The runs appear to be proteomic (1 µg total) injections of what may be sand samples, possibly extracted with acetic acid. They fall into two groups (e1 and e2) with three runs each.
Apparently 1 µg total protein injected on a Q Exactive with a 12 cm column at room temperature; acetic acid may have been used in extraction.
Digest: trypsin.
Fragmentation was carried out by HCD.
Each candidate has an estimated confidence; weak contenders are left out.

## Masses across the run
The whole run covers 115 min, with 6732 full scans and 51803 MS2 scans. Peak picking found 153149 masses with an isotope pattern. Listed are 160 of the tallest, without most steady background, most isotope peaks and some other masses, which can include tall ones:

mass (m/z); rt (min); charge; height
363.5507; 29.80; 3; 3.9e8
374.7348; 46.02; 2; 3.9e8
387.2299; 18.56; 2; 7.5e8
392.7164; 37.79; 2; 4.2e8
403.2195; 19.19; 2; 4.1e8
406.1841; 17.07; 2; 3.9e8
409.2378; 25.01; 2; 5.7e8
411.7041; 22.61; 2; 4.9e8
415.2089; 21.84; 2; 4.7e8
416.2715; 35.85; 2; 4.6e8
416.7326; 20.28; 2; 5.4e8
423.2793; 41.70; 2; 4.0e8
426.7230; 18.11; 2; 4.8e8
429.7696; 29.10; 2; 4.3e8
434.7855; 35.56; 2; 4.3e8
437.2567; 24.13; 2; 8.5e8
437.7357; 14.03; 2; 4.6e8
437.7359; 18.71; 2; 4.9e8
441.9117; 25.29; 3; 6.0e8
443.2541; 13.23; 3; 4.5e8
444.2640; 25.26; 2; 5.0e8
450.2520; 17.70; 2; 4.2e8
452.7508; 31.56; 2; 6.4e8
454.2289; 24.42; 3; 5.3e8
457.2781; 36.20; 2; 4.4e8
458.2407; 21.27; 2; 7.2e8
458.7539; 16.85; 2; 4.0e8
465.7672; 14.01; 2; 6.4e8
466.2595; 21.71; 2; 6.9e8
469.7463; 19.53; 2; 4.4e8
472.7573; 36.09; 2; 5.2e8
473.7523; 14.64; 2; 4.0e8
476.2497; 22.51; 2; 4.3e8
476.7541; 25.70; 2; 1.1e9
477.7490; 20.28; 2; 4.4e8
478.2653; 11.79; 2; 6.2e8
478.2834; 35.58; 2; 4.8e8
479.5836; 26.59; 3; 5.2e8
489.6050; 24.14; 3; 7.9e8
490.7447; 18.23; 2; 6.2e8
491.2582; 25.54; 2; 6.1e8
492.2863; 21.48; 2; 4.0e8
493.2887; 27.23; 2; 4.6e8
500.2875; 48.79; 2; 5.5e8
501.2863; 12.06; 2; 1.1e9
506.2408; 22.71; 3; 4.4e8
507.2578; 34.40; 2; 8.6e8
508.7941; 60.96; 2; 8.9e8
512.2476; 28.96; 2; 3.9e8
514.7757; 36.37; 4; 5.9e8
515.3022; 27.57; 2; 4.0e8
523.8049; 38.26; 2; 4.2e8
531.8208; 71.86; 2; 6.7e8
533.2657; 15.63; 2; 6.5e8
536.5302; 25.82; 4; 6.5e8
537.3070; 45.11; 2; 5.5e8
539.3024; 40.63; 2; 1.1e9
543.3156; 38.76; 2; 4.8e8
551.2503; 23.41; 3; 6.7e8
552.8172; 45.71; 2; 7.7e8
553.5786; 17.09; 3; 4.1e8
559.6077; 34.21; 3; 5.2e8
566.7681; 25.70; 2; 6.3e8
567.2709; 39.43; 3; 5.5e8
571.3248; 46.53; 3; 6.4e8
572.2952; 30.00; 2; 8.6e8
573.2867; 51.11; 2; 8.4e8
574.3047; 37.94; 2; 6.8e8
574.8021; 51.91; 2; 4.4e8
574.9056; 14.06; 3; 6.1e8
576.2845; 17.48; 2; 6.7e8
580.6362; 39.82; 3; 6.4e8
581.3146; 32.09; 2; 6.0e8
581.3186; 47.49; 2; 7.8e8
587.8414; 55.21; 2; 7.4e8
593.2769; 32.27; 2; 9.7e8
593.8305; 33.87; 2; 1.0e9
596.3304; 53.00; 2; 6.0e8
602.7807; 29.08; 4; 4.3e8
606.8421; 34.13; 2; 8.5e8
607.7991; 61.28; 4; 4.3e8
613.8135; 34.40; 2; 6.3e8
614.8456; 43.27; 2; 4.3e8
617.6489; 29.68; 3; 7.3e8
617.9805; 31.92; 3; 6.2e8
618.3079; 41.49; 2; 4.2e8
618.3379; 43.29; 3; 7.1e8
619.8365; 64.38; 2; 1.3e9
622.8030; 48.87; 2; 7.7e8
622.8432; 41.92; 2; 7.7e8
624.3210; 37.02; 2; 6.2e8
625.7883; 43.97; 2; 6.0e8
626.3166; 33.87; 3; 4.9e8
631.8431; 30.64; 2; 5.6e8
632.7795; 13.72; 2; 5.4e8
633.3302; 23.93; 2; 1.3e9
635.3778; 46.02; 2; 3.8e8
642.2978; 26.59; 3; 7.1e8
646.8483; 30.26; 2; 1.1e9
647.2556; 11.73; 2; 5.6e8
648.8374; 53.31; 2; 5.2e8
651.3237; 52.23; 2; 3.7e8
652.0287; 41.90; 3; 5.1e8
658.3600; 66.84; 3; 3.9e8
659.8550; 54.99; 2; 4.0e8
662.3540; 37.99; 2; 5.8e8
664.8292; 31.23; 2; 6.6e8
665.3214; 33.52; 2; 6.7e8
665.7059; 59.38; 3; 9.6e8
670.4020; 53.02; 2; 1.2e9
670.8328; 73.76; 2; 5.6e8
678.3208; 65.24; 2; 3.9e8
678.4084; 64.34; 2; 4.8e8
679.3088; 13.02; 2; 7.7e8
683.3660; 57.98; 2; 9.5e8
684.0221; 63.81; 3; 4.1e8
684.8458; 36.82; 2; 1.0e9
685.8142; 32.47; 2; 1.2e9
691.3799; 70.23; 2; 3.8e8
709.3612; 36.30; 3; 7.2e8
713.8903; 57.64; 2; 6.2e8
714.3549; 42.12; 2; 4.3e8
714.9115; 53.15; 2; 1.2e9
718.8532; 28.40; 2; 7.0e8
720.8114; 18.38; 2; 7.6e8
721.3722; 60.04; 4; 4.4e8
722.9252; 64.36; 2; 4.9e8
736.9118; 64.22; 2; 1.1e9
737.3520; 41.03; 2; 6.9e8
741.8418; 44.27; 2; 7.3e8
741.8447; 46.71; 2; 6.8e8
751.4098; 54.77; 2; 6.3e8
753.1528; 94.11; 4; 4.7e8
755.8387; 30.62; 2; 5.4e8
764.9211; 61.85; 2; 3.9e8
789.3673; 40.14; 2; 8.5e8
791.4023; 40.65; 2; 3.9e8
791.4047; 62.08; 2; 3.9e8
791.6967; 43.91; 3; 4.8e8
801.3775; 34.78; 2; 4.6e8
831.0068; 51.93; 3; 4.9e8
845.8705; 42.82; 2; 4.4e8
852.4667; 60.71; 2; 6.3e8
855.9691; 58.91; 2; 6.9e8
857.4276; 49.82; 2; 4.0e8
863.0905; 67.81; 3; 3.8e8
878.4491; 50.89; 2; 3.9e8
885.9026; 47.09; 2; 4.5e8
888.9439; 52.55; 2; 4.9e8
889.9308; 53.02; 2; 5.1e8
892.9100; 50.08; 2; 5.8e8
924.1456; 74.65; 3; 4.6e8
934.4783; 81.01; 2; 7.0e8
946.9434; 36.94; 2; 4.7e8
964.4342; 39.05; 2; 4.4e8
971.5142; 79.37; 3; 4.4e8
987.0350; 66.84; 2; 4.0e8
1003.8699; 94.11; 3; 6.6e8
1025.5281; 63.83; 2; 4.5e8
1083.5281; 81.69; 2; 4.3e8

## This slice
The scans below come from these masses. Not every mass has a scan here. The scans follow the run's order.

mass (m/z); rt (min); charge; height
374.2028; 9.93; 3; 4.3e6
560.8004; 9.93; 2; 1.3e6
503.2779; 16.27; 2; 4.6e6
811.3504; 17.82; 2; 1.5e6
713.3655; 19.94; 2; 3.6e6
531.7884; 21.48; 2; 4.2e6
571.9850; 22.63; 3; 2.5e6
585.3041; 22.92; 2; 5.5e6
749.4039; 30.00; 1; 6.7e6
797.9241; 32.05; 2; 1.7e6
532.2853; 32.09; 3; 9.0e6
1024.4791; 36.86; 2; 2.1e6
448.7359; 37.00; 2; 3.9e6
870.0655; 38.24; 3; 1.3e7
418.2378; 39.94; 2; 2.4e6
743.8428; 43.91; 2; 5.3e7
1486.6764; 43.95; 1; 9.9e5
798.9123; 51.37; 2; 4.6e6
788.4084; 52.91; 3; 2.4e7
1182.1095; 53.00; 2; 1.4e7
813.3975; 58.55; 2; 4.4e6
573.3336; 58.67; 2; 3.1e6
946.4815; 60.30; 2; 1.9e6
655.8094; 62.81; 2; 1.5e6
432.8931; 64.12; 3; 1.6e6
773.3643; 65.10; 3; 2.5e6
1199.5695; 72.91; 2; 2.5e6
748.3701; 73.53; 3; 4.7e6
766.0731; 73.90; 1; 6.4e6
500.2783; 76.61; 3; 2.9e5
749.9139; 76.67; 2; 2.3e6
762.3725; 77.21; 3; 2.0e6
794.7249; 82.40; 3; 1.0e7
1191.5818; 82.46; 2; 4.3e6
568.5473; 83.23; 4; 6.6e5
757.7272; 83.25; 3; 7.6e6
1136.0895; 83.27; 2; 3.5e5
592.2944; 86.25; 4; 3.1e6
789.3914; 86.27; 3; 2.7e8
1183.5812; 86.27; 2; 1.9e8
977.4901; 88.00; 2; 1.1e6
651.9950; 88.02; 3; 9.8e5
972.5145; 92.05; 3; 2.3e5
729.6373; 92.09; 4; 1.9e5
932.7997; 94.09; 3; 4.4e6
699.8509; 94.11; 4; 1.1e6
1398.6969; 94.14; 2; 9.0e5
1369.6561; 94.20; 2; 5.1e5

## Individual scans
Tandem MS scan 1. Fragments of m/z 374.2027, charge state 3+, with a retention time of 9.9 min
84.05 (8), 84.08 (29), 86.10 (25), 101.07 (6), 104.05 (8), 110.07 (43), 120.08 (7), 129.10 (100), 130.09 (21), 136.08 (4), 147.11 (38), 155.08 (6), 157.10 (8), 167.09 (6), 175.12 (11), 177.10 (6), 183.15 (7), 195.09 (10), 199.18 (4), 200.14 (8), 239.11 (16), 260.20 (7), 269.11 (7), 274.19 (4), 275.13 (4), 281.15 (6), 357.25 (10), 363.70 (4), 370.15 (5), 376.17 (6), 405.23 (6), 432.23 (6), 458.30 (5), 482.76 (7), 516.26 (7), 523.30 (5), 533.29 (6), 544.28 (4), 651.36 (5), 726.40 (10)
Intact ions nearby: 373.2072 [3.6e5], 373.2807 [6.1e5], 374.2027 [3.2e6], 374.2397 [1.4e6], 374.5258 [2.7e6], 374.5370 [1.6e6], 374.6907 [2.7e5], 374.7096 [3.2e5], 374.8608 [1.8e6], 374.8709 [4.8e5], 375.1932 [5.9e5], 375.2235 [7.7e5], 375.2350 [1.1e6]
Peptide matches:
- GVTHHMTPLK, 99%
Fragment assignments:
mz,ion
84.08,immonium K-17
86.10,immonium L/I
104.05,immonium M
110.07,immonium H
129.10,a2
130.09,y1-17
147.11,y1
157.10,b2
239.11,internal TH
260.20,y2
269.11,internal HM
275.13,internal HH
357.25,y3
363.70,y6^2
370.15,internal HMT
376.17,internal THH
432.23,y7^2
458.30,y4
482.76,y8^2
726.40,y6

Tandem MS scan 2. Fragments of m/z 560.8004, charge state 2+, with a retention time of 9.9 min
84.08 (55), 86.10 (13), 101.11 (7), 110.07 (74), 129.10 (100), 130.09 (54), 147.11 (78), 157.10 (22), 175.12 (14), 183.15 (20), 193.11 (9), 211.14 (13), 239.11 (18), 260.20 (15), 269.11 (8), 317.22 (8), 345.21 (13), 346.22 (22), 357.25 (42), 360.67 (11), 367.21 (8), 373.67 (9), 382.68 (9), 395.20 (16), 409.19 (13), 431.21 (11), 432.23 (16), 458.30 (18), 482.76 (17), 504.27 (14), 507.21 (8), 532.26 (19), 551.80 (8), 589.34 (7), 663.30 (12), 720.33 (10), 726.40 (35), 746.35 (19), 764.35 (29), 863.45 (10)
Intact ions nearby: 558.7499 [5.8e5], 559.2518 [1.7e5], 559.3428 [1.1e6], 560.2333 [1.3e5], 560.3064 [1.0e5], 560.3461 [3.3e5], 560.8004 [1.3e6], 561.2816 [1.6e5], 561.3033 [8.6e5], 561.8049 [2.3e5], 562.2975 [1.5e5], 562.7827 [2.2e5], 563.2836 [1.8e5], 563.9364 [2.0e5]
The same neutral mass as scan 1, in a different charge state and at about the same time. Recurring here: that scan's b2, y1, y2, y3, y4, y6, y7^2 and y8^2.
Peptide matches:
- GVTHHMTPLK, 99%
Fragment assignments:
mz,ion
84.08,immonium K-17
86.10,immonium L/I
101.11,immonium K
110.07,immonium H
129.10,a2
130.09,y1-17
147.11,y1
157.10,b2
183.15,internal PL-28
211.14,internal PL
239.11,internal TH
260.20,y2
269.11,internal HM
357.25,y3
367.21,a4
373.67,b7-18^2
382.68,b7^2
395.20,b4
431.21,b8^2
432.23,y7^2
458.30,y4
482.76,y8^2
504.27,a5
507.21,internal THHM
532.26,b5
551.80,prec-18^2
589.34,y5
663.30,b6
726.40,y6
746.35,b7-18
764.35,b7
863.45,y7

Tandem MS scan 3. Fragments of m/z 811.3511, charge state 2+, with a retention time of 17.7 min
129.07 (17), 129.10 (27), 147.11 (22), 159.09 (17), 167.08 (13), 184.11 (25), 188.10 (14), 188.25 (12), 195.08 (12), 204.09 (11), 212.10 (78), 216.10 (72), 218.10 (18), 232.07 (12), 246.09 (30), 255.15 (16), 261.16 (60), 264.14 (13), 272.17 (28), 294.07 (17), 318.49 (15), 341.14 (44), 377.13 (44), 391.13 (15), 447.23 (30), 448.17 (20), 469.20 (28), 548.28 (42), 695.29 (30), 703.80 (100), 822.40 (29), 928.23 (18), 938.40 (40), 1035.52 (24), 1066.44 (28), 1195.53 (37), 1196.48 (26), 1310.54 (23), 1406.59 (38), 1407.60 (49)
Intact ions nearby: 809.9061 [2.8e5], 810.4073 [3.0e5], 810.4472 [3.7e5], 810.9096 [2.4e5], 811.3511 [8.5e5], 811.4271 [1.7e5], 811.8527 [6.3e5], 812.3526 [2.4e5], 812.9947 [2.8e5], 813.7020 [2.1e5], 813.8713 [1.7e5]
Peptide matches:
- TNPNEQTC[+57.0215]ETWNK, 99%
Fragment assignments:
mz,ion
129.10,y1-18
147.11,y1
159.09,immonium W
184.11,internal NP-28
188.10,a2
212.10,internal NP
216.10,b2
261.16,y2
341.14,internal PNE
391.13,internal TC[+57.0215]E
447.23,y3
469.20,internal PNEQ
548.28,y4
695.29,y11-17^2
703.80,y11^2
938.40,y7
1406.59,y11
1407.60,y11+i

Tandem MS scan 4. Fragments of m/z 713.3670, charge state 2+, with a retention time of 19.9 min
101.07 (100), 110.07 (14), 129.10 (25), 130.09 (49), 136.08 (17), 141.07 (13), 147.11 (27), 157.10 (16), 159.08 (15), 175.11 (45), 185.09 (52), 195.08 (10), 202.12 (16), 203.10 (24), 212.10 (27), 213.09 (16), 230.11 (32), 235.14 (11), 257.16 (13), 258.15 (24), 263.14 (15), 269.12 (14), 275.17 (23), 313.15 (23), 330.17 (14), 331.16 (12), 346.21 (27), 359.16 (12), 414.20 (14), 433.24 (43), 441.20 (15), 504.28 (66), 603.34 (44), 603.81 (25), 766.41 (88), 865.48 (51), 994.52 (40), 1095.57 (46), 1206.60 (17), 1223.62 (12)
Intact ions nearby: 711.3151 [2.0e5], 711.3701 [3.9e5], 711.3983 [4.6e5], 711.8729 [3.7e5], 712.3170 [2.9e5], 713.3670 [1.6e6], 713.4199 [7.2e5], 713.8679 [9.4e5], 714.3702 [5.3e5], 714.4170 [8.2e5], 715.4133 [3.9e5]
Peptide matches:
- TTQTEVYVASAQK, 99%
Fragment assignments:
mz,ion
101.07,immonium Q
129.10,y1-18
130.09,y1-17
136.08,immonium Y
141.07,internal AS-18
147.11,y1
159.08,internal AS
175.11,a2
185.09,b2-18
202.12,internal TQ-28
203.10,b2
212.10,internal TQ-18
230.11,internal TQ
235.14,internal VY-28
257.16,y2-18
258.15,y2-17
263.14,internal VY
275.17,y2
313.15,b3-18
330.17,internal TEV
331.16,b3
346.21,y3
359.16,internal QTE
414.20,b4-18
433.24,y4
504.28,y5
603.34,y6
766.41,y7
865.48,y8
994.52,y9
1095.57,y10
1206.60,y11-17
1223.62,y11

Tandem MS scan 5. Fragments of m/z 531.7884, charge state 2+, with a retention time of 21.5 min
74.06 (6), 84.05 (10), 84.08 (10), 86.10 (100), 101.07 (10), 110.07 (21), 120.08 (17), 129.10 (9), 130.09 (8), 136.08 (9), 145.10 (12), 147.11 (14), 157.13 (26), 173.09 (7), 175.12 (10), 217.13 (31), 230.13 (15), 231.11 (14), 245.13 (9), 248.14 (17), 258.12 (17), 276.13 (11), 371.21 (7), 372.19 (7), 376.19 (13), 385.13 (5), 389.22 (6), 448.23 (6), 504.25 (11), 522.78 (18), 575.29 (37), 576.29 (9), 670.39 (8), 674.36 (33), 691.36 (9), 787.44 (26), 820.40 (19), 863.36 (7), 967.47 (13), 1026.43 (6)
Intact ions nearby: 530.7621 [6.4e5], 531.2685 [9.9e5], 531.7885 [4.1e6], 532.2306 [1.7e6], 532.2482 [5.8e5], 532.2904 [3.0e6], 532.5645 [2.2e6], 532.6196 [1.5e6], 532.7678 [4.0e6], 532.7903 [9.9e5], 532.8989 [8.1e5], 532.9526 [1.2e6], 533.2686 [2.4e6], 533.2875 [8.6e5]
Peptide matches:
- QFIVAQGGSR, 99%
Fragment assignments:
mz,ion
84.05,immonium Q-17
86.10,immonium L/I
101.07,a1
120.08,immonium F
175.12,y1
248.14,a2
258.12,b2-18
276.13,b2
371.21,b3-18
372.19,b3-17
376.19,y4
389.22,b3
504.25,y5
522.78,prec-18^2
575.29,y6
674.36,y7
787.44,y8

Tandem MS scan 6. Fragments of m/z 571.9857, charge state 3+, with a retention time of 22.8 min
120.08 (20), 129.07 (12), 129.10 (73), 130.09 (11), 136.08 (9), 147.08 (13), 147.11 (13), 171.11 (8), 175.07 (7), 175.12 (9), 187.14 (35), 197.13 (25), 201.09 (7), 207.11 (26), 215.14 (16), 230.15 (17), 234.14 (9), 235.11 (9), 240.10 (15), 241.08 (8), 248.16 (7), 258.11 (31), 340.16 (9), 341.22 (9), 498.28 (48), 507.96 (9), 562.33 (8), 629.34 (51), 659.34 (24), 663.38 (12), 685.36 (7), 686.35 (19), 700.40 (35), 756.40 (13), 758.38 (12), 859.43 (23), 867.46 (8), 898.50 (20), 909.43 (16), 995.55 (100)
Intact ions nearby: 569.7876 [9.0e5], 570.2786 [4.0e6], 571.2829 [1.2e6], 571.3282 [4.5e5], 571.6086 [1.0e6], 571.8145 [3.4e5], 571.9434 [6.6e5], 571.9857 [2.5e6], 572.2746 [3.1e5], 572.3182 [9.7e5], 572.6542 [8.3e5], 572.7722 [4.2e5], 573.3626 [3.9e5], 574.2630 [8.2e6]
Peptide matches:
- SSTITTKPPTPNQITK, 99%
Fragment assignments:
mz,ion
129.10,y1-18
130.09,y1-17
147.08,a2
147.11,y1
175.07,b2
187.14,internal TI-28
197.13,internal TI-18
215.14,internal TI
230.15,y2-18
248.16,y2
258.11,b3-18
340.16,internal PNQ
498.28,y9^2
562.33,y10^2
663.38,y12^2
700.40,y6
898.50,y8
995.55,y9

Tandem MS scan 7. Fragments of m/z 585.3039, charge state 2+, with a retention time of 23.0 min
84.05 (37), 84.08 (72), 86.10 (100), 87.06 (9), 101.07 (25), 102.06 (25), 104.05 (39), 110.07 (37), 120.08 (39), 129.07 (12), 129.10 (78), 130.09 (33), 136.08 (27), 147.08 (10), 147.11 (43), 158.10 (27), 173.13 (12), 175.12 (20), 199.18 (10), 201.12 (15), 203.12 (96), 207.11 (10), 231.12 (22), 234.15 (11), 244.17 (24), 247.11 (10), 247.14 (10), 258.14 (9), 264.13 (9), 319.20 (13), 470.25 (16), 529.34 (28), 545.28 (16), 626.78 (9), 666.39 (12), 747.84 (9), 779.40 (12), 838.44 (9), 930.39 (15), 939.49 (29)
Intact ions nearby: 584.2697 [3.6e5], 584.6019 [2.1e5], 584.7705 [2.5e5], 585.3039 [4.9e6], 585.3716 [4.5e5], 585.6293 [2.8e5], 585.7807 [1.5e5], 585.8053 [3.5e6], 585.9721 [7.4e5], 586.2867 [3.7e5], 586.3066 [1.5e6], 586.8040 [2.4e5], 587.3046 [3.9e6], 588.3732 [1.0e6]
Peptide matches:
- QYVFQTQQK, 50%
Fragment assignments:
mz,ion
84.05,immonium Q-17
84.08,immonium K-17
101.07,a1
120.08,immonium F
129.10,y1-18
130.09,y1-17
136.08,immonium Y
147.11,y1
258.14,y2-17
264.13,a2
779.40,y6

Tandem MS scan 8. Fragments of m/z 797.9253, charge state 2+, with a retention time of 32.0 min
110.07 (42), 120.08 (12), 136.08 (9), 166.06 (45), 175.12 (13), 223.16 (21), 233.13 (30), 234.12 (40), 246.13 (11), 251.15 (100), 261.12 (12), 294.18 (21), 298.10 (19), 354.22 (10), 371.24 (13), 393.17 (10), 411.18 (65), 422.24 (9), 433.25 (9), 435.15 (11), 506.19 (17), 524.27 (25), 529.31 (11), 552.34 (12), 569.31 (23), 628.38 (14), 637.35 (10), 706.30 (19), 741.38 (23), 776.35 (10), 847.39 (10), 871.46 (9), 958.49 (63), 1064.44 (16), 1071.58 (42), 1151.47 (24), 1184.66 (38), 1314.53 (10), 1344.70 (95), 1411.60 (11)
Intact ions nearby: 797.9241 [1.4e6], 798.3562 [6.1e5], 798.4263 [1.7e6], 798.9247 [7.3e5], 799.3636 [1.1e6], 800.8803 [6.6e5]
Peptide matches:
- IHC[+57.0215]LISNEVSAPVR, 99%
Fragment assignments:
mz,ion
110.07,immonium H
175.12,y1
223.16,a2
251.15,b2
298.10,internal HC[+57.0215]
354.22,y3-17
371.24,y3
393.17,b3-18
411.18,b3
524.27,b4
529.31,y5
628.38,y6
637.35,b5
741.38,y13^2
871.46,y8
958.49,y9
1071.58,y10
1184.66,y11
1344.70,y12

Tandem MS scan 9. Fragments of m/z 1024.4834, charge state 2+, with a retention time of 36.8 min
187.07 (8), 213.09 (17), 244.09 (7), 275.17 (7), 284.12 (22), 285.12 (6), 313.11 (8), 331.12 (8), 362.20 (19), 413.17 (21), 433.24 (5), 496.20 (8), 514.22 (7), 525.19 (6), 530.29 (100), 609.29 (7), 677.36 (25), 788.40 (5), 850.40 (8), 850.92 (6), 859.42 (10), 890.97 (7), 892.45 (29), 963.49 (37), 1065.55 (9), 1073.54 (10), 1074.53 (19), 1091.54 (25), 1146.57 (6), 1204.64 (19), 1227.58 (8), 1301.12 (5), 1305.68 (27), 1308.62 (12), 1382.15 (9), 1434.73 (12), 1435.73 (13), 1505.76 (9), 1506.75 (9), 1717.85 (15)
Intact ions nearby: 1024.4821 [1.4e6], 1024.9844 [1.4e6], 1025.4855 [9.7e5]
Peptide matches:
- ADGSPDAETLQASQFPASGAK, 99%
Fragment assignments:
mz,ion
187.07,b2
213.09,internal PD
244.09,b3
275.17,y3
284.12,internal PDA
313.11,b4-18
331.12,b4
362.20,y4
413.17,internal PDAE
433.24,y5
514.22,internal PDAET
525.19,b6-18
530.29,y6
677.36,y7
788.40,y8-17
850.92,y17-17^2
859.42,y17^2
892.45,y9
963.49,y10
1073.54,y11-18
1074.53,y11-17
1091.54,y11
1204.64,y12
1305.68,y13
1434.73,y14
1435.73,y14+i
1505.76,y15
1506.75,y15+i
1717.85,y17

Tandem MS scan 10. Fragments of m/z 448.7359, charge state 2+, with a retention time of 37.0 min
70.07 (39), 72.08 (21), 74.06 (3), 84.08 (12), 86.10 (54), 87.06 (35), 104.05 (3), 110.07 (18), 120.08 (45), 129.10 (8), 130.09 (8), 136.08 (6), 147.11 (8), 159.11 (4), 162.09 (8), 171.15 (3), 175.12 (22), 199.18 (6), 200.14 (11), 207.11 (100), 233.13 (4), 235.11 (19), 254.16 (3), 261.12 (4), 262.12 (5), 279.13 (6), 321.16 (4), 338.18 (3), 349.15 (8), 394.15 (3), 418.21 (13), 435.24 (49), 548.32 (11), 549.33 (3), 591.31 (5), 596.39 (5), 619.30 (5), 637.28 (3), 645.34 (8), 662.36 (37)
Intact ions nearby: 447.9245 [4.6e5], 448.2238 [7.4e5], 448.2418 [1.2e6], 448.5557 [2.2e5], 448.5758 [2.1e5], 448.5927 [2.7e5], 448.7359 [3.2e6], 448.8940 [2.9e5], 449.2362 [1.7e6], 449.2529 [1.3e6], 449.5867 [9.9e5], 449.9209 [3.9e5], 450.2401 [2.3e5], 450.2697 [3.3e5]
Peptide matches:
- SFNIPYR, 99%
Fragment assignments:
mz,ion
70.07,immonium P
86.10,immonium L/I
87.06,immonium N
120.08,immonium F
136.08,immonium Y
175.12,y1
207.11,a2
233.13,internal PY-28
235.11,b2
261.12,internal PY
262.12,internal FN
321.16,a3
338.18,y2
349.15,b3
418.21,y3-17
435.24,y3
548.32,y4
645.34,y5-17
662.36,y5

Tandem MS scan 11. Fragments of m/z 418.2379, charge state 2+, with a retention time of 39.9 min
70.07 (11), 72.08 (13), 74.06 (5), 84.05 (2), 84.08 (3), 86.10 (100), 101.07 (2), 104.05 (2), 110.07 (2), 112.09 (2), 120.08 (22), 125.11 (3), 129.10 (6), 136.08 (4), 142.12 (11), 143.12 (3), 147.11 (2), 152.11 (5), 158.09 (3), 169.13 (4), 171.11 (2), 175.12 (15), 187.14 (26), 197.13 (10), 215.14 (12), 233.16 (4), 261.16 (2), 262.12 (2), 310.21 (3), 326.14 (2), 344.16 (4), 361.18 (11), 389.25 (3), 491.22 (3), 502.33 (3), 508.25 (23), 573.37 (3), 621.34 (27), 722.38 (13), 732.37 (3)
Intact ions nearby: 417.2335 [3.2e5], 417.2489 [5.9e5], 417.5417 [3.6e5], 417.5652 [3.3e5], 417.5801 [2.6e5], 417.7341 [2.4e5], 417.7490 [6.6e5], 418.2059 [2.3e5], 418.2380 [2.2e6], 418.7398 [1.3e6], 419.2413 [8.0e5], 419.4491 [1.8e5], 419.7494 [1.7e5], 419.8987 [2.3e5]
Peptide matches:
- LTLFGER, 99%
Fragment assignments:
mz,ion
74.06,immonium T
84.05,immonium E-18
86.10,immonium L/I
112.09,immonium R-17
120.08,immonium F
158.09,y1-17
175.12,y1
187.14,a2
197.13,b2-18
215.14,b2
233.16,internal LF-28
261.16,internal LF
310.21,b3-18
344.16,y3-17
361.18,y3
491.22,y4-17
508.25,y4
621.34,y5
722.38,y6

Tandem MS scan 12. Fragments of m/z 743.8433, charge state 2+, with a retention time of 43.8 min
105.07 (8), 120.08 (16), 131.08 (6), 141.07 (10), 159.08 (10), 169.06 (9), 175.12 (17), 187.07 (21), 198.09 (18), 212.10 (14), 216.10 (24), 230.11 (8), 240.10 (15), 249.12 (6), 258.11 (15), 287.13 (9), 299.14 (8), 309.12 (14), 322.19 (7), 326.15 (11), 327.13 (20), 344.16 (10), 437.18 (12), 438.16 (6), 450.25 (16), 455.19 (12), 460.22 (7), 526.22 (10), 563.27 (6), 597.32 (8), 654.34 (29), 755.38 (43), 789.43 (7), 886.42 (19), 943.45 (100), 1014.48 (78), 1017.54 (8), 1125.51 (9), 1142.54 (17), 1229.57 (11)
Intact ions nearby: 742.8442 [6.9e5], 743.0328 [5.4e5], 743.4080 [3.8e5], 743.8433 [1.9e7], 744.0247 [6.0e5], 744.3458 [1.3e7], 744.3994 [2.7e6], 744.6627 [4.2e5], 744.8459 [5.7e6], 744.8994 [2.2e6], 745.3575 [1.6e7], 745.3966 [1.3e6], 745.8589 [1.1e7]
Peptide matches:
- EGASQAGMTGFGAFR, 99%
Fragment assignments:
mz,ion
120.08,immonium F
159.08,a2
169.06,b2-18
175.12,y1
187.07,b2
198.09,internal SQ-18
216.10,internal SQ
230.11,a3
240.10,b3-18
258.11,b3
287.13,internal ASQ
322.19,y2
327.13,b4-18
344.16,internal GASQ
450.25,y4
455.19,b5-18
526.22,b6-18
597.32,y5
654.34,y6
755.38,y7
886.42,y8
943.45,y9
1014.48,y10
1125.51,y11-17
1142.54,y11
1229.57,y12

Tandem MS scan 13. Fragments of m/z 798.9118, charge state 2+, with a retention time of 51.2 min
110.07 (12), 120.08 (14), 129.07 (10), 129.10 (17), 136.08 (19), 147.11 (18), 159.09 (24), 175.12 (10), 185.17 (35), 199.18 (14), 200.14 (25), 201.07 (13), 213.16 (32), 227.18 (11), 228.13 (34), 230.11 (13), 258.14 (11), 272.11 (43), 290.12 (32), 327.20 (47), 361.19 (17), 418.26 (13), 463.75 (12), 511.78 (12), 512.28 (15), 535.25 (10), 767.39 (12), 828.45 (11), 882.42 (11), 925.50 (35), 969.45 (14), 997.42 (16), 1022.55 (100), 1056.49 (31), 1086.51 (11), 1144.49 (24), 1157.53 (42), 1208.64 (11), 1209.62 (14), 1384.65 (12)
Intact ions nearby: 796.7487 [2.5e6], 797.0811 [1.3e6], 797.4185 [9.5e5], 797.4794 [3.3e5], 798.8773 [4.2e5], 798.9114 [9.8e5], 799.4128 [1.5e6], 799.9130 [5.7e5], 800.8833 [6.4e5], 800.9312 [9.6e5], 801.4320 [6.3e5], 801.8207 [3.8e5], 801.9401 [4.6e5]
Peptide matches:
- VLNLTSSDFSDSIAK, 99%
Fragment assignments:
mz,ion
120.08,immonium F
129.10,y1-18
147.11,y1
185.17,a2
200.14,y2-18
213.16,b2
327.20,b3
418.26,y4
767.39,y7
882.42,y8
969.45,y9
1056.49,y10
1157.53,y11
1384.65,y13

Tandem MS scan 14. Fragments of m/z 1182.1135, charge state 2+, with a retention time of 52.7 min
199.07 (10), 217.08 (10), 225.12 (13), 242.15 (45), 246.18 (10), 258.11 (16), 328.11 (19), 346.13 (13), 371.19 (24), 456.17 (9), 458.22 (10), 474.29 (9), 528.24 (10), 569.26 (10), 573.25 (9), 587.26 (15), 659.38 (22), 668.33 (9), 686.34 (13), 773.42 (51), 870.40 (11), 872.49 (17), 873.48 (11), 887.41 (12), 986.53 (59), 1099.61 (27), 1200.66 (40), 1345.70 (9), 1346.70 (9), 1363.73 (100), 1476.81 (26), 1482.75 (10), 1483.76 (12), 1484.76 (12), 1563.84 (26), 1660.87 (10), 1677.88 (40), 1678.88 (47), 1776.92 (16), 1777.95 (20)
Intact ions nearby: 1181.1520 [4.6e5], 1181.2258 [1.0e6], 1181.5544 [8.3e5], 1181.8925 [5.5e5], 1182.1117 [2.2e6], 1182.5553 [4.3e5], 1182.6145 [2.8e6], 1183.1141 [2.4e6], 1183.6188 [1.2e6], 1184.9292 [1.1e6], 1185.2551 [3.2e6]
Peptide matches:
- LQESEVNSIYTLNVNGQEVVK, 99%
Fragment assignments:
mz,ion
199.07,internal ES-18
217.08,internal ES
225.12,b2-17
242.15,b2
246.18,y2
258.11,internal QE
328.11,internal ESE-18
346.13,internal ESE
371.19,b3
458.22,b4
474.29,y4
569.26,b5-18
587.26,b5
659.38,y6
668.33,b6-18
686.34,b6
773.42,y7
872.49,y8
887.41,b8
986.53,y9
1099.61,y10
1200.66,y11
1345.70,y12-18
1346.70,y12-17
1363.73,y12
1476.81,y13
1563.84,y14
1660.87,y15-17
1677.88,y15
1678.88,y15+i

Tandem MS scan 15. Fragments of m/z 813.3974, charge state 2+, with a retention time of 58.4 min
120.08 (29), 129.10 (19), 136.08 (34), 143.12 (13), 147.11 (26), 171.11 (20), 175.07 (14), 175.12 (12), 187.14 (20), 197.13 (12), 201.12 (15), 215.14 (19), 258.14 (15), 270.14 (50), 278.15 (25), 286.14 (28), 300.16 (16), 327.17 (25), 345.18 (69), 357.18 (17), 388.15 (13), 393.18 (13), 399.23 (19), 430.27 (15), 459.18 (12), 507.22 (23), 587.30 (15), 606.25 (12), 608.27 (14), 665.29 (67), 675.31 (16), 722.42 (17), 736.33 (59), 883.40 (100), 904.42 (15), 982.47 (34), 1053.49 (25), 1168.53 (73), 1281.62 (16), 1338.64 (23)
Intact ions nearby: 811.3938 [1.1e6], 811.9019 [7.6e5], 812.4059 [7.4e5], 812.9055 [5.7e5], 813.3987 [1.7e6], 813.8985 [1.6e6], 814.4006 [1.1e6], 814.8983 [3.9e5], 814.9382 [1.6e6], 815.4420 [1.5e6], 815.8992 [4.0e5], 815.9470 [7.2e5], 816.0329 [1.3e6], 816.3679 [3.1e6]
Peptide matches:
- SSLGIDAVFAGTNDMK, 99%
Fragment assignments:
mz,ion
120.08,immonium F
129.10,y1-18
143.12,internal LG-28
147.11,y1
171.11,internal LG
175.07,b2
201.12,internal SL
258.14,internal SLG
270.14,b3-18
278.15,y2
286.14,internal GID
300.16,internal IDA
327.17,b4-18
345.18,b4
357.18,internal GIDA
388.15,internal GTND
393.18,y3
399.23,internal LGID
507.22,y4
608.27,y5
665.29,y6
736.33,y7
883.40,y8
982.47,y9
1053.49,y10
1168.53,y11
1281.62,y12
1338.64,y13

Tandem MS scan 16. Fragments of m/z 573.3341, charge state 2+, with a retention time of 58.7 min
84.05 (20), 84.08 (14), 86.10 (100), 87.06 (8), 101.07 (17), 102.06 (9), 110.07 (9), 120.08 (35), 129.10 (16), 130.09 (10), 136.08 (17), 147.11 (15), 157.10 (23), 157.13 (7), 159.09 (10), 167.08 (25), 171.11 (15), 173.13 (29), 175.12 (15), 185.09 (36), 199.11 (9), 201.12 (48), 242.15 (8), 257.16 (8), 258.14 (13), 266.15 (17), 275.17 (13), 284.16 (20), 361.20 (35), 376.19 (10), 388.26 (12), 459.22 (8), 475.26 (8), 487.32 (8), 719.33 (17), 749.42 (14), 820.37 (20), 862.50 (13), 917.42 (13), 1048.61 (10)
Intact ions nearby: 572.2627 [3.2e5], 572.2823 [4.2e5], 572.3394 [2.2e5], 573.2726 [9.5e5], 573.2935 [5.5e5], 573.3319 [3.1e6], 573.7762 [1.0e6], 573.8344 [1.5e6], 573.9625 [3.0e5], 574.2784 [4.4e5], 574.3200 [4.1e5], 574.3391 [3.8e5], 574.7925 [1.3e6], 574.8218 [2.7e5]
Peptide matches:
- PSVLFDVLQK, 99%
Fragment assignments:
mz,ion
84.05,immonium Q-17
84.08,immonium K-17
86.10,immonium L/I
101.07,immonium Q
120.08,immonium F
129.10,y1-18
130.09,y1-17
147.11,y1
157.10,a2
167.08,b2-18
185.09,b2
242.15,internal LQ
257.16,y2-18
258.14,y2-17
266.15,b3-18
275.17,y2
284.16,b3
376.19,internal LFD
388.26,y3
475.26,internal VLFD
487.32,y4
749.42,y6
862.50,y7
1048.61,y9

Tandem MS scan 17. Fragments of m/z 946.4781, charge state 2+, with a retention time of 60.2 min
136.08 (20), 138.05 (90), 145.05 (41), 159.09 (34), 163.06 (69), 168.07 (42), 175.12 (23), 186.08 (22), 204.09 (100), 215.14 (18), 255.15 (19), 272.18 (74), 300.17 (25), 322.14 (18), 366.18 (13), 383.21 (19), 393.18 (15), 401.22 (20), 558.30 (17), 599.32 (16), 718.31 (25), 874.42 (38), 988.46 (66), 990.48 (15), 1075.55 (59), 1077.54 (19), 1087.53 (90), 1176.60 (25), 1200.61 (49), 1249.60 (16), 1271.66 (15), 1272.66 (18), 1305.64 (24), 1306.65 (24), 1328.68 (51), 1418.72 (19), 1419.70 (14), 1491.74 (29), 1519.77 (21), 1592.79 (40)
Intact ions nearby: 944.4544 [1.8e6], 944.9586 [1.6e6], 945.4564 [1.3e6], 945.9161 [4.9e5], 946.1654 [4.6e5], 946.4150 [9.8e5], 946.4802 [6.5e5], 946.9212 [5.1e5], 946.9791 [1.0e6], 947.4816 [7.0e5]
Peptide matches:
- WLTYGAIVNGVC[+57.0215]GQTPR, 99%
Fragment assignments:
mz,ion
136.08,immonium Y
159.09,immonium W
175.12,y1
215.14,internal LT
255.15,y2-17
272.18,y2
300.17,b2
322.14,internal TYG
383.21,b3-18
393.18,internal TYGA
401.22,b3
558.30,y5
874.42,y8
988.46,y9
1075.55,b10
1087.53,y10
1200.61,y11
1271.66,y12
1272.66,y12+i
1328.68,y13
1491.74,y14
1592.79,y15

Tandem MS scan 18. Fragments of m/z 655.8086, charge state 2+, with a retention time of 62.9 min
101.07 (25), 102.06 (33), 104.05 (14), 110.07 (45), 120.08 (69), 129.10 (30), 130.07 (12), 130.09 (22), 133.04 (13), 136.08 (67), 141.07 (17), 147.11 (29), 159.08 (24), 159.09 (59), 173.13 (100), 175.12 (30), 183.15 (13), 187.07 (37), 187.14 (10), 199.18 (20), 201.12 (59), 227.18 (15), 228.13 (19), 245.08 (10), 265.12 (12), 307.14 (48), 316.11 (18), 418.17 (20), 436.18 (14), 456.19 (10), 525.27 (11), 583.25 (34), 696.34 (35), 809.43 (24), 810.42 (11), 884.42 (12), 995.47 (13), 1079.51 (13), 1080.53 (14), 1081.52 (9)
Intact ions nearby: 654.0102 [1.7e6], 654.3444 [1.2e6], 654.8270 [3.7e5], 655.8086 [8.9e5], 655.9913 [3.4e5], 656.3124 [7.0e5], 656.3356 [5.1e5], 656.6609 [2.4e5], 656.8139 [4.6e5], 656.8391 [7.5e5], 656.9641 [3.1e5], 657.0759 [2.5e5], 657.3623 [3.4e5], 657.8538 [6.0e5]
Peptide matches:
- ADEWLLFEC[+57.0215]K, 99%
Fragment assignments:
mz,ion
102.06,immonium E
120.08,immonium F
129.10,y1-18
130.09,y1-17
133.04,immonium C(cam)
147.11,y1
159.08,a2
159.09,immonium W
187.07,b2
199.18,internal LL-28
227.18,internal LL
245.08,internal DE
307.14,y2
316.11,b3
418.17,y3-18
436.18,y3
583.25,y4
696.34,y5
809.43,y6

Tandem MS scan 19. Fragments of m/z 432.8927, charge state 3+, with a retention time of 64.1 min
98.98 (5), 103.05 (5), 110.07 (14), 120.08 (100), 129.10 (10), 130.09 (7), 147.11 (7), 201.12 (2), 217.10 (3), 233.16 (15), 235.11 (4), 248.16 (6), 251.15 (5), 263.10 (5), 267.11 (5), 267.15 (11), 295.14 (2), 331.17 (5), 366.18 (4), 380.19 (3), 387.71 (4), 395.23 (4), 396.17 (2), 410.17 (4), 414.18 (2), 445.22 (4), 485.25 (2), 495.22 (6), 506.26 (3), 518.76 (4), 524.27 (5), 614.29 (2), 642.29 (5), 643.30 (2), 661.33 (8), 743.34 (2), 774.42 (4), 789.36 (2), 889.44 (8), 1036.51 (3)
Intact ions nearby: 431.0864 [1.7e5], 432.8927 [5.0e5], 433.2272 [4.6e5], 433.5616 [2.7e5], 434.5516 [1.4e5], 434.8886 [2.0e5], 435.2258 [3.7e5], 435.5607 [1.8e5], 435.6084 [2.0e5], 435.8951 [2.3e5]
Peptide matches:
- LFFDLHEFTK, 99%
Fragment assignments:
mz,ion
110.07,immonium H
120.08,immonium F
129.10,y1-18
130.09,y1-17
147.11,y1
233.16,a2
235.11,internal FD-28
248.16,y2
251.15,internal LH
263.10,internal FD
267.11,internal HE
267.15,internal FF-28
295.14,internal FF
331.17,y5^2
366.18,internal DLH
380.19,internal LHE
387.71,y6^2
395.23,y3
396.17,internal HEF-18
410.17,internal FFD
414.18,internal HEF
445.22,y7^2
495.22,internal DLHE
506.26,y4-18
518.76,y8^2
524.27,y4
661.33,y5
774.42,y6
889.44,y7
1036.51,y8

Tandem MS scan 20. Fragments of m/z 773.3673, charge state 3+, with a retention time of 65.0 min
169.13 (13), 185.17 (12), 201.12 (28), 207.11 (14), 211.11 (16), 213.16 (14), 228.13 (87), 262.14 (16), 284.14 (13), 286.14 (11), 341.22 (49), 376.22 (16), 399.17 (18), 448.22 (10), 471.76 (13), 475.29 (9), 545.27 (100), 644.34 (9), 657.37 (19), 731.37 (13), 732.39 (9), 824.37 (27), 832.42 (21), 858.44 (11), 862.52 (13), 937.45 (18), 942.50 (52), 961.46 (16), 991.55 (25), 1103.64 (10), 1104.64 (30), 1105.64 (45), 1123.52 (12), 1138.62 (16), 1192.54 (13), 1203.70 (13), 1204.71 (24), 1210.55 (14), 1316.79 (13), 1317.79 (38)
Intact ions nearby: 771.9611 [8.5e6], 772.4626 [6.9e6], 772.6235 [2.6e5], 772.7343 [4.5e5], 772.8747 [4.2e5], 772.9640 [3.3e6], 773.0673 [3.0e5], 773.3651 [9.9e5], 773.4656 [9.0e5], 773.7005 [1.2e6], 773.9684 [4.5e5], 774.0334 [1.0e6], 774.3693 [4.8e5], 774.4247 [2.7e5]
Peptide matches:
- DLGMNHGVLGESFETSVPWDK, 99%
Fragment assignments:
mz,ion
201.12,a2
211.11,b2-18
262.14,y2
286.14,b3
399.17,b4-18
448.22,y3
545.27,y4
644.34,y5
731.37,y6
824.37,b8
832.42,y7
937.45,b9
961.46,y8
1123.52,b11
1192.54,b12-18
1210.55,b12

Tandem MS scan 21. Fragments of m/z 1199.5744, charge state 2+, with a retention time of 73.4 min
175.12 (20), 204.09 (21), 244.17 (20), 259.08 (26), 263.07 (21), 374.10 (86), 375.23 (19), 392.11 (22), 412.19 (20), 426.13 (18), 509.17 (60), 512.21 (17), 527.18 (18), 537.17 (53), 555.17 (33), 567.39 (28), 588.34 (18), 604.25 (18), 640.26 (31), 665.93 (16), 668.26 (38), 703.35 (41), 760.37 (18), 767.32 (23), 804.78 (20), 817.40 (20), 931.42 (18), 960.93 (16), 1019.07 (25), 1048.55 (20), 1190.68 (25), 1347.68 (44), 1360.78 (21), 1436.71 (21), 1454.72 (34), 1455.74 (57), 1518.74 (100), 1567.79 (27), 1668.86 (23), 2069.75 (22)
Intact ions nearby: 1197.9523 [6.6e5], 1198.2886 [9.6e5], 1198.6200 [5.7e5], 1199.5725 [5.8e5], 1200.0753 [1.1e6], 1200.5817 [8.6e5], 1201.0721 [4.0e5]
Peptide matches:
- EM[+15.9949]DYIVLPIDM[+15.9949]ETIDNVVEK, 90%
Fragment assignments:
mz,ion
259.08,b2-18
374.10,b3-18
375.23,y3
392.11,b3
426.13,internal M[+15.9949]DY
527.18,a4
537.17,b4-18
555.17,b4
588.34,y5
640.26,a5
668.26,b5
703.35,y6
767.32,b6
1518.74,y13

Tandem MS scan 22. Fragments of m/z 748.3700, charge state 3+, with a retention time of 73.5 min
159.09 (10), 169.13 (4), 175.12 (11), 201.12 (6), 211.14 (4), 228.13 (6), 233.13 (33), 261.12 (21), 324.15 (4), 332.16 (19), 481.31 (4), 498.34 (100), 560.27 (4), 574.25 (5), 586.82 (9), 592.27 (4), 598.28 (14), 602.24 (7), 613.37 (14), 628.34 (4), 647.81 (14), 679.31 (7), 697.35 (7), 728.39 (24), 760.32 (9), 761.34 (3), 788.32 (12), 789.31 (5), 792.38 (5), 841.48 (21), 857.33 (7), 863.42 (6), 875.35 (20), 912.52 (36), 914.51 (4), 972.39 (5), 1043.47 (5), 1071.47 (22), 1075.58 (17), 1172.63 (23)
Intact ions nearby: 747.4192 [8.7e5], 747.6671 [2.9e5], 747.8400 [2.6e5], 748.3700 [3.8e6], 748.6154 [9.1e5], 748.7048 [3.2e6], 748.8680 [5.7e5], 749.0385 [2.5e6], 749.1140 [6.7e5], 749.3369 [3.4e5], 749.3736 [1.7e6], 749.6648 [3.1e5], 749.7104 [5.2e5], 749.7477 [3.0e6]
Peptide matches:
- WYDHWSPVPYAIDDPLLR, 99%
Fragment assignments:
mz,ion
159.09,immonium W
175.12,y1
211.14,internal PL
233.13,internal PY-28
261.12,internal PY
324.15,internal HW
332.16,internal PYA
481.31,y4-17
498.34,y4
560.27,internal PYAID
574.25,a4
586.82,y10^2
602.24,b4
613.37,y5
728.39,y6
760.32,a5
788.32,b5
841.48,y7
857.33,b6-18
875.35,b6
912.52,y8
972.39,b7
1043.47,a8
1071.47,b8
1075.58,y9
1172.63,y10

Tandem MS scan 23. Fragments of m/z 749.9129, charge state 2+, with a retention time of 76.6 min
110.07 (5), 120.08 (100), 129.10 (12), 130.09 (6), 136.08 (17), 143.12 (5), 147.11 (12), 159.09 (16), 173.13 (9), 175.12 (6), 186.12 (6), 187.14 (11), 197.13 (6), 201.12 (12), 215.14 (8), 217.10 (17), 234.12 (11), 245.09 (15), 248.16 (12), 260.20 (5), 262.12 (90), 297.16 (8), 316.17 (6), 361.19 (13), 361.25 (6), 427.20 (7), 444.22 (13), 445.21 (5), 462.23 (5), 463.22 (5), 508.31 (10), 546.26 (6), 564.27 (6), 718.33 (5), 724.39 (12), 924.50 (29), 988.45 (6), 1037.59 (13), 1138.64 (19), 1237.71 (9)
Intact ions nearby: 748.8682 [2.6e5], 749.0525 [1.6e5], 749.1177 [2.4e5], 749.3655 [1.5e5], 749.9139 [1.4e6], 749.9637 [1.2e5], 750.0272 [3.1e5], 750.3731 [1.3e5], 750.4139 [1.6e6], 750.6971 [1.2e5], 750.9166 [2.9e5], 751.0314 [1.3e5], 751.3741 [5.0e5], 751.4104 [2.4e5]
Peptide matches:
- FNVTISLTDFITK, 99%
Fragment assignments:
mz,ion
120.08,immonium F
129.10,y1-18
130.09,y1-17
147.11,y1
173.13,internal VT-28
187.14,internal TI-28
197.13,internal TI-18
201.12,internal VT
215.14,internal TI
234.12,a2
245.09,b2-17
248.16,y2
262.12,b2
361.19,b3
361.25,y3
444.22,b4-18
462.23,b4
508.31,y4
724.39,y6
924.50,y8
1037.59,y9
1138.64,y10
1237.71,y11

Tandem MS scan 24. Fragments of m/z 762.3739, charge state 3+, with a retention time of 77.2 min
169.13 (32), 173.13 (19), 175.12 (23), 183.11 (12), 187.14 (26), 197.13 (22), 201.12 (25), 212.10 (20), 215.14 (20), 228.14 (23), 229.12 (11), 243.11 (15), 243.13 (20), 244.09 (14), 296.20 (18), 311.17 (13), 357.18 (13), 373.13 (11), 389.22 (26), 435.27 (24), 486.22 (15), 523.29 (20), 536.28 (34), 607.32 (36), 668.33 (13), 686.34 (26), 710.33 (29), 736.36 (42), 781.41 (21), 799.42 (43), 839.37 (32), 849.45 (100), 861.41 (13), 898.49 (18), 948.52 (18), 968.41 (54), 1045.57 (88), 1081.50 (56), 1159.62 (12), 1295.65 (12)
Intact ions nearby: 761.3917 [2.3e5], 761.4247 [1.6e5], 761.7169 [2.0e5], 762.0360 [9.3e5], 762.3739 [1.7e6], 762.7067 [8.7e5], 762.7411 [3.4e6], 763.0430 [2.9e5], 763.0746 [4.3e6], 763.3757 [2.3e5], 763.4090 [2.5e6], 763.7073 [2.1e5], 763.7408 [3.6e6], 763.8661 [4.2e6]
Peptide matches:
- IDYQNQVQTLLEEC[+57.0215]DFIR at M+1, 98%
Fragment assignments:
mz,ion
175.12,y1
201.12,a2
229.12,b2
435.27,y3
710.33,y5
839.37,y6
861.41,b7
968.41,y7
1081.50,y8

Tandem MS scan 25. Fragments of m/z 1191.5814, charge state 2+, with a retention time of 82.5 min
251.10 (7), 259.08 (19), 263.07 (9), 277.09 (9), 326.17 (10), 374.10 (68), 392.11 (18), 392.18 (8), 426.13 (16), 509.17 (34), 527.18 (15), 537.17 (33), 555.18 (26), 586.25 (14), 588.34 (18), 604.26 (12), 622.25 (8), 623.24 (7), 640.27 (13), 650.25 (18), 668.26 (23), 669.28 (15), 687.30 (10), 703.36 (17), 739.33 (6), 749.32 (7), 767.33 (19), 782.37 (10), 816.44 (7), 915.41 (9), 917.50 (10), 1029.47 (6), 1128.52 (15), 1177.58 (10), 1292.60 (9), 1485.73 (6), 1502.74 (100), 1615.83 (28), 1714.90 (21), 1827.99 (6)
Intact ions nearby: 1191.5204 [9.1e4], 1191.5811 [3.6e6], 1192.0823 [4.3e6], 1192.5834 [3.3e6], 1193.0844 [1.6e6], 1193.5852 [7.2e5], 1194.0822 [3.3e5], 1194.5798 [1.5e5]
Compared with scan 21, the neutral mass is about 15.99 Da lighter. The peaks in common include scan 21's b3, b4, b5, b6, y5 and y6. Shifted by that mass: that scan's y13 to 1502.74.
Peptide matches:
- EM[+15.9949]DYIVLPIDMETIDNVVEK, 99%
Fragment assignments:
mz,ion
259.08,b2-18
263.07,internal M[+15.9949]D
277.09,b2
326.17,internal PID
374.10,b3-18
392.11,b3
392.18,internal DYI
426.13,internal M[+15.9949]DY
527.18,a4
537.17,b4-18
555.18,b4
586.25,internal PIDME
588.34,y5
640.27,a5
650.25,b5-18
668.26,b5
687.30,internal PIDMET
703.36,y6
739.33,a6
749.32,b6-18
767.33,b6
816.44,y7
917.50,y8
1177.58,y10
1292.60,y11
1485.73,y13-17
1502.74,y13
1615.83,y14
1714.90,y15
1827.99,y16

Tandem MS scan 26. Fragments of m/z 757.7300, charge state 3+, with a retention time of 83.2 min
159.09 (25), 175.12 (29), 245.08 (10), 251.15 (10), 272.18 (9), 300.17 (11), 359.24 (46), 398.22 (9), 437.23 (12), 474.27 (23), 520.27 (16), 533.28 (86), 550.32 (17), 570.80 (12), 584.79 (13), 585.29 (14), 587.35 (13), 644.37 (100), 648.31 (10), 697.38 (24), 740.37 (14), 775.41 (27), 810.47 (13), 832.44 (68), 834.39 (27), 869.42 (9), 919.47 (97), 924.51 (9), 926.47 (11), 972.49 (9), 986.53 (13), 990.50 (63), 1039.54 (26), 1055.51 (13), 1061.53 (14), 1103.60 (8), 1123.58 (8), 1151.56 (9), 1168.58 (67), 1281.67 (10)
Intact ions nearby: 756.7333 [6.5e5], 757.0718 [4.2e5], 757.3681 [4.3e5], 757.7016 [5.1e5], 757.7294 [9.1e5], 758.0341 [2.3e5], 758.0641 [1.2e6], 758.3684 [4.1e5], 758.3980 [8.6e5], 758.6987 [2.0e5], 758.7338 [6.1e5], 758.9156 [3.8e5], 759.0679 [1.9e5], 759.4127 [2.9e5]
Peptide matches:
- IWLHFLNDELASGMGLDALR, 99%
Fragment assignments:
mz,ion
159.09,immonium W
175.12,y1
245.08,internal DE
251.15,internal LH
272.18,a2
300.17,b2
359.24,y3
398.22,internal LHF
437.23,internal WLH
474.27,y4
520.27,b8^2
550.32,b4
584.79,b9^2
585.29,b9^2+i
587.35,y5
644.37,y6
697.38,b5
740.37,b13-17^2
775.41,y7
810.47,b6
832.44,y8
834.39,b15-17^2
919.47,y9
924.51,b7
972.49,y10-18
990.50,y10
1039.54,b8
1103.60,y11
1151.56,b9-17
1168.58,b9
1281.67,b10

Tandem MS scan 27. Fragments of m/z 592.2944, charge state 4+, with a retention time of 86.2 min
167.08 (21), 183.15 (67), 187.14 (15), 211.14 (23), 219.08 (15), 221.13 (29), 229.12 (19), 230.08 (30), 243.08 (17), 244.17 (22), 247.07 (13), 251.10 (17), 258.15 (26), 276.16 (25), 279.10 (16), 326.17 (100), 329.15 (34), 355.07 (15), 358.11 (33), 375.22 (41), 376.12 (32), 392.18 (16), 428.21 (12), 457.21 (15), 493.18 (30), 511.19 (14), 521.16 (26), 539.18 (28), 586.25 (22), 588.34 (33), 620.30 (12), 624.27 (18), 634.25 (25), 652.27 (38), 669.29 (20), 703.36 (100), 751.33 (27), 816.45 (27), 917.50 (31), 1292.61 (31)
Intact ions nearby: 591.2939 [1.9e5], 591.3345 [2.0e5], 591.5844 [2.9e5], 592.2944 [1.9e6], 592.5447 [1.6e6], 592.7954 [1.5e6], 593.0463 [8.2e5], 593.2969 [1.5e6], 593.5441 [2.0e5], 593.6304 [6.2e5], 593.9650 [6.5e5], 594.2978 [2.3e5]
Relative to scan 25, the neutral mass is about 16.00 Da lighter. The peaks in common include scan 25's y5, y6, y7, y8 and y11. Moved by the same mass: scan 25's b3 to 376.12, b4 to 539.18, b5 to 652.27, b6 to 751.33.
Peptide matches:
- EMDYIVLPIDMETIDNVVEK, 99%
Fragment assignments:
mz,ion
183.15,internal LP-28
211.14,internal LP
219.08,internal MD-28
229.12,internal ID
230.08,internal DN
243.08,b2-18
247.07,internal MD
251.10,internal DY-28
258.15,y2-18
276.16,y2
279.10,internal DY
326.17,internal PID
329.15,internal DNV
358.11,b3-18
375.22,y3
376.12,b3
392.18,internal DYI
428.21,internal DNVV
457.21,internal PIDM
511.19,a4
539.18,b4
586.25,internal PIDME
588.34,y5
624.27,a5
634.25,b5-18
652.27,b5
703.36,y6
751.33,b6
816.45,y7
917.50,y8
1292.61,y11

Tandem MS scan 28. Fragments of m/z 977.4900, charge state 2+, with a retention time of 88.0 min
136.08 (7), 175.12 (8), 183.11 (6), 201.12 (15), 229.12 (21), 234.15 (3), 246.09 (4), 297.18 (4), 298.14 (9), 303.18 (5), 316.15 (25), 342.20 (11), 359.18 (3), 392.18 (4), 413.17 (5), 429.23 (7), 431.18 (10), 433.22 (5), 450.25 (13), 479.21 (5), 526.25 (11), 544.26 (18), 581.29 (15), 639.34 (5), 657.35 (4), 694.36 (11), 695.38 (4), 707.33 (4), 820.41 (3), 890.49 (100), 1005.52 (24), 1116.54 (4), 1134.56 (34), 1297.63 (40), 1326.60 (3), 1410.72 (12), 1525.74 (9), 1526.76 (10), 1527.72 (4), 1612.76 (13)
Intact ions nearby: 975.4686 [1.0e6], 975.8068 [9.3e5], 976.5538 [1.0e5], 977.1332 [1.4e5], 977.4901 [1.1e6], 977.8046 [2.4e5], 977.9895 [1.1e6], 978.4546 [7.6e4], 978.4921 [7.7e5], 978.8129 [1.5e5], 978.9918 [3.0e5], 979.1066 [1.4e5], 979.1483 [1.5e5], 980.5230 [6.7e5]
Peptide matches:
- LDLSDLYEDPVLMFQR, 99%
Fragment assignments:
mz,ion
136.08,immonium Y
175.12,y1
201.12,a2
229.12,b2
298.14,internal DLS-18
303.18,y2
316.15,internal DLS
342.20,b3
392.18,internal DLY
429.23,b4
431.18,internal DLSD
433.22,y3-17
450.25,y3
479.21,internal SDLY
526.25,b5-18
544.26,b5
581.29,y4
639.34,b6-18
657.35,b6
694.36,y5
820.41,b7
890.49,y7
1005.52,y8
1116.54,y9-18
1134.56,y9
1297.63,y10
1410.72,y11
1525.74,y12
1612.76,y13

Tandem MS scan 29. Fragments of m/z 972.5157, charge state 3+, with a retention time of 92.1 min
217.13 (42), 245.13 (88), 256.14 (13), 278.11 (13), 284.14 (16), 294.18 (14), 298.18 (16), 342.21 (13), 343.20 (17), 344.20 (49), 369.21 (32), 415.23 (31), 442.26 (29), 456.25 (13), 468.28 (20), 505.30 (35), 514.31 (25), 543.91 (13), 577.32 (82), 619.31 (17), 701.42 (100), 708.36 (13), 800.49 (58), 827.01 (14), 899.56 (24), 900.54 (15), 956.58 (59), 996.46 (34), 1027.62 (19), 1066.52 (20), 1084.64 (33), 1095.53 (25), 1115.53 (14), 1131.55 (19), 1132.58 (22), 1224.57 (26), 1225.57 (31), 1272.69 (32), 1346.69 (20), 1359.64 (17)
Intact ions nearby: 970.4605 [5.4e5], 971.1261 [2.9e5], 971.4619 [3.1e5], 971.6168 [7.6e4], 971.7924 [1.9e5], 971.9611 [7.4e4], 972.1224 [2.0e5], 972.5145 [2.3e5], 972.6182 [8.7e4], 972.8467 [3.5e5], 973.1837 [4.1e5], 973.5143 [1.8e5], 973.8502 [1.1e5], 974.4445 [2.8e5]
Peptide matches:
- VVSGVSYTC[+57.0215]LYNLLDFGAGVVPVTAVSK, 90%
Fragment assignments:
mz,ion
298.18,internal PVT
342.21,y7-18^2
343.20,b4
369.21,internal PVTA
442.26,b5
456.25,internal NLLD
468.28,internal PVTAV
505.30,y5
514.31,y11^2
701.42,y7
800.49,y8
899.56,y9
956.58,y10
1027.62,y11
1066.52,b10
1084.64,y12

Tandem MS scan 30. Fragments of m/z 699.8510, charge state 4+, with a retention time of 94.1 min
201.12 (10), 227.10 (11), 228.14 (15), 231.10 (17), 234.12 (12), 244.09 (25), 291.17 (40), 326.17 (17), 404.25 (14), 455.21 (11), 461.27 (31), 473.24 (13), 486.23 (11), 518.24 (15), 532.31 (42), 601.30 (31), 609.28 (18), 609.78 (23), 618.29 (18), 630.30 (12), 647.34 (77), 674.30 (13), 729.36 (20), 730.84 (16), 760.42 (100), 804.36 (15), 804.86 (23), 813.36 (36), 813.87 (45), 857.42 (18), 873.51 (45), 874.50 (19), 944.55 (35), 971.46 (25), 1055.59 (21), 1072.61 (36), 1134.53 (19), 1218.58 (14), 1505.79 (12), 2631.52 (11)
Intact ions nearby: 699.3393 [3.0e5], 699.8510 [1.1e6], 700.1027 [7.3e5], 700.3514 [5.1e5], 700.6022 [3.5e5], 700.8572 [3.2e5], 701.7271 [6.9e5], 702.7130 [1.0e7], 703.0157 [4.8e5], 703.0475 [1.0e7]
Peptide matches:
- VPEFQQQNYTENFVQAILDAGLGSK, 99%
Fragment assignments:
mz,ion
227.10,internal PE
228.14,internal VQ
231.10,internal TE
244.09,internal EN
291.17,y3
326.17,b3
404.25,y4
461.27,y5
473.24,b4
532.31,y6
601.30,b5
647.34,y7
729.36,b6
760.42,y8
857.42,b7
873.51,y9
944.55,y10
971.46,b8
1055.59,y11-17
1072.61,y11
1134.53,b9

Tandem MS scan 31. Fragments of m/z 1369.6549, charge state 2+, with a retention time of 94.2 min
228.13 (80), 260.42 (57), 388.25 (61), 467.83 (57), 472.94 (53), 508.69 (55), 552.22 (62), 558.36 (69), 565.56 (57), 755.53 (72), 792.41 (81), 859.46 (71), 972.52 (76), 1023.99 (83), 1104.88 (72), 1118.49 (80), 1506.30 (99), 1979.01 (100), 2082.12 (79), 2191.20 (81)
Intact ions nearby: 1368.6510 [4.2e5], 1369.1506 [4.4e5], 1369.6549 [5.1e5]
Peptide matches:
- VQLTDSDPDDDDELC[+57.0215]TVIFAVLQK at M+2, 60%
Fragment assignments:
mz,ion
228.13,b2
388.25,y3
558.36,y5

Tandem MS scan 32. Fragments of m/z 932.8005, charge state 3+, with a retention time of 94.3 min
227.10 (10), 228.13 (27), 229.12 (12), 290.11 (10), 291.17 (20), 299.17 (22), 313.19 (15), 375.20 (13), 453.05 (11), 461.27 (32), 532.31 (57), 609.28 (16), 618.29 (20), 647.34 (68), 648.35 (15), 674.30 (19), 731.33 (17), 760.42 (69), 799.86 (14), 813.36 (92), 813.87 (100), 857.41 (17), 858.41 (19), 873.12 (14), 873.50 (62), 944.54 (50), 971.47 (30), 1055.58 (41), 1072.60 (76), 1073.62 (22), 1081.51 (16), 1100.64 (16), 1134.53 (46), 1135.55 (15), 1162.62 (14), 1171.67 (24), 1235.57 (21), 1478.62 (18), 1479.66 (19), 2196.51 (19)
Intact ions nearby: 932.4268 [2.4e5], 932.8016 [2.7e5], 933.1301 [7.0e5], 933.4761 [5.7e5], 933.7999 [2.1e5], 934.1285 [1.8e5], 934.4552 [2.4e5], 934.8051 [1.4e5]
Same neutral mass as scan 30, at another charge and at about the same time. The peaks in common include scan 30's y3, y5, y6, y7, y8, y9, y10 and y11.
Peptide matches:
- VPEFQQQNYTENFVQAILDAGLGSK, 98%
Fragment assignments:
mz,ion
227.10,internal PE
228.13,internal VQ
229.12,internal LD
291.17,y3
299.17,internal VQA
313.19,internal QAI
375.20,internal FVQ
461.27,y5
532.31,y6
647.34,y7
760.42,y8
857.41,b7
873.50,y9
944.54,y10
971.47,b8
1055.58,y11-17
1072.60,y11
1134.53,b9
1171.67,y12
1235.57,b10

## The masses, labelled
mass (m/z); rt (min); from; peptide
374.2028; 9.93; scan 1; GVTHHMTPLK
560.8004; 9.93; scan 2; GVTHHMTPLK
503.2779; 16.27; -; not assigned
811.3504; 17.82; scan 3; TNPNEQTC[+57.0215]ETWNK
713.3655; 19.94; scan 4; TTQTEVYVASAQK
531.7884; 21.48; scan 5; QFIVAQGGSR
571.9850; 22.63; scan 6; SSTITTKPPTPNQITK
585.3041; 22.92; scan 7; QYVFQTQQK (only a guess)
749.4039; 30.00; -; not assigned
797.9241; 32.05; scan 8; IHC[+57.0215]LISNEVSAPVR
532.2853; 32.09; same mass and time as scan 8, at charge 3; IHC[+57.0215]LISNEVSAPVR
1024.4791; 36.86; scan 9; ADGSPDAETLQASQFPASGAK
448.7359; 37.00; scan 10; SFNIPYR
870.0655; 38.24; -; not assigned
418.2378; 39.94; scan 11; LTLFGER
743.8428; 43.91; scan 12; EGASQAGMTGFGAFR
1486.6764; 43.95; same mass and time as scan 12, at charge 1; EGASQAGMTGFGAFR
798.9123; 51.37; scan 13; VLNLTSSDFSDSIAK
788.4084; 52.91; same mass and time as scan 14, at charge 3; LQESEVNSIYTLNVNGQEVVK
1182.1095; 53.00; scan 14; LQESEVNSIYTLNVNGQEVVK
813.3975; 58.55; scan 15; SSLGIDAVFAGTNDMK
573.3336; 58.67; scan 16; PSVLFDVLQK
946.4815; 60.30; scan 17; WLTYGAIVNGVC[+57.0215]GQTPR
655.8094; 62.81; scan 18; ADEWLLFEC[+57.0215]K
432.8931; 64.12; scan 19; LFFDLHEFTK
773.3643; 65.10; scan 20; DLGMNHGVLGESFETSVPWDK
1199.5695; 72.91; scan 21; EM[+15.9949]DYIVLPIDM[+15.9949]ETIDNVVEK
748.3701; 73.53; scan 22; WYDHWSPVPYAIDDPLLR
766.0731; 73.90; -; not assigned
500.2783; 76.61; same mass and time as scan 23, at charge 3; FNVTISLTDFITK
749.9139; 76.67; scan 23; FNVTISLTDFITK
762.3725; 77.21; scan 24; IDYQNQVQTLLEEC[+57.0215]DFIR at M+1
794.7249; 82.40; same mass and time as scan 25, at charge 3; EM[+15.9949]DYIVLPIDMETIDNVVEK
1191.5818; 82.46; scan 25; EM[+15.9949]DYIVLPIDMETIDNVVEK
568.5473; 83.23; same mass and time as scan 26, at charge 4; IWLHFLNDELASGMGLDALR
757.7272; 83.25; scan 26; IWLHFLNDELASGMGLDALR
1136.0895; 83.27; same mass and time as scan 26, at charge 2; IWLHFLNDELASGMGLDALR
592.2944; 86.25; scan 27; EMDYIVLPIDMETIDNVVEK
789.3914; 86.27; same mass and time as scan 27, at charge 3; EMDYIVLPIDMETIDNVVEK
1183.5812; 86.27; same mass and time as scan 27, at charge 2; EMDYIVLPIDMETIDNVVEK
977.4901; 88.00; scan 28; LDLSDLYEDPVLMFQR
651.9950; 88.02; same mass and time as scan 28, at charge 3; LDLSDLYEDPVLMFQR
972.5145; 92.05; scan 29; VVSGVSYTC[+57.0215]LYNLLDFGAGVVPVTAVSK
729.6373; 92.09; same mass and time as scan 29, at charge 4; VVSGVSYTC[+57.0215]LYNLLDFGAGVVPVTAVSK
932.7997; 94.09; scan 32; VPEFQQQNYTENFVQAILDAGLGSK
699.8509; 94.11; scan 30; VPEFQQQNYTENFVQAILDAGLGSK
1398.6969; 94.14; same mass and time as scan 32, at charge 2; VPEFQQQNYTENFVQAILDAGLGSK
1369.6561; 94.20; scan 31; VQLTDSDPDDDDELC[+57.0215]TVIFAVLQK at M+2 (uncertain)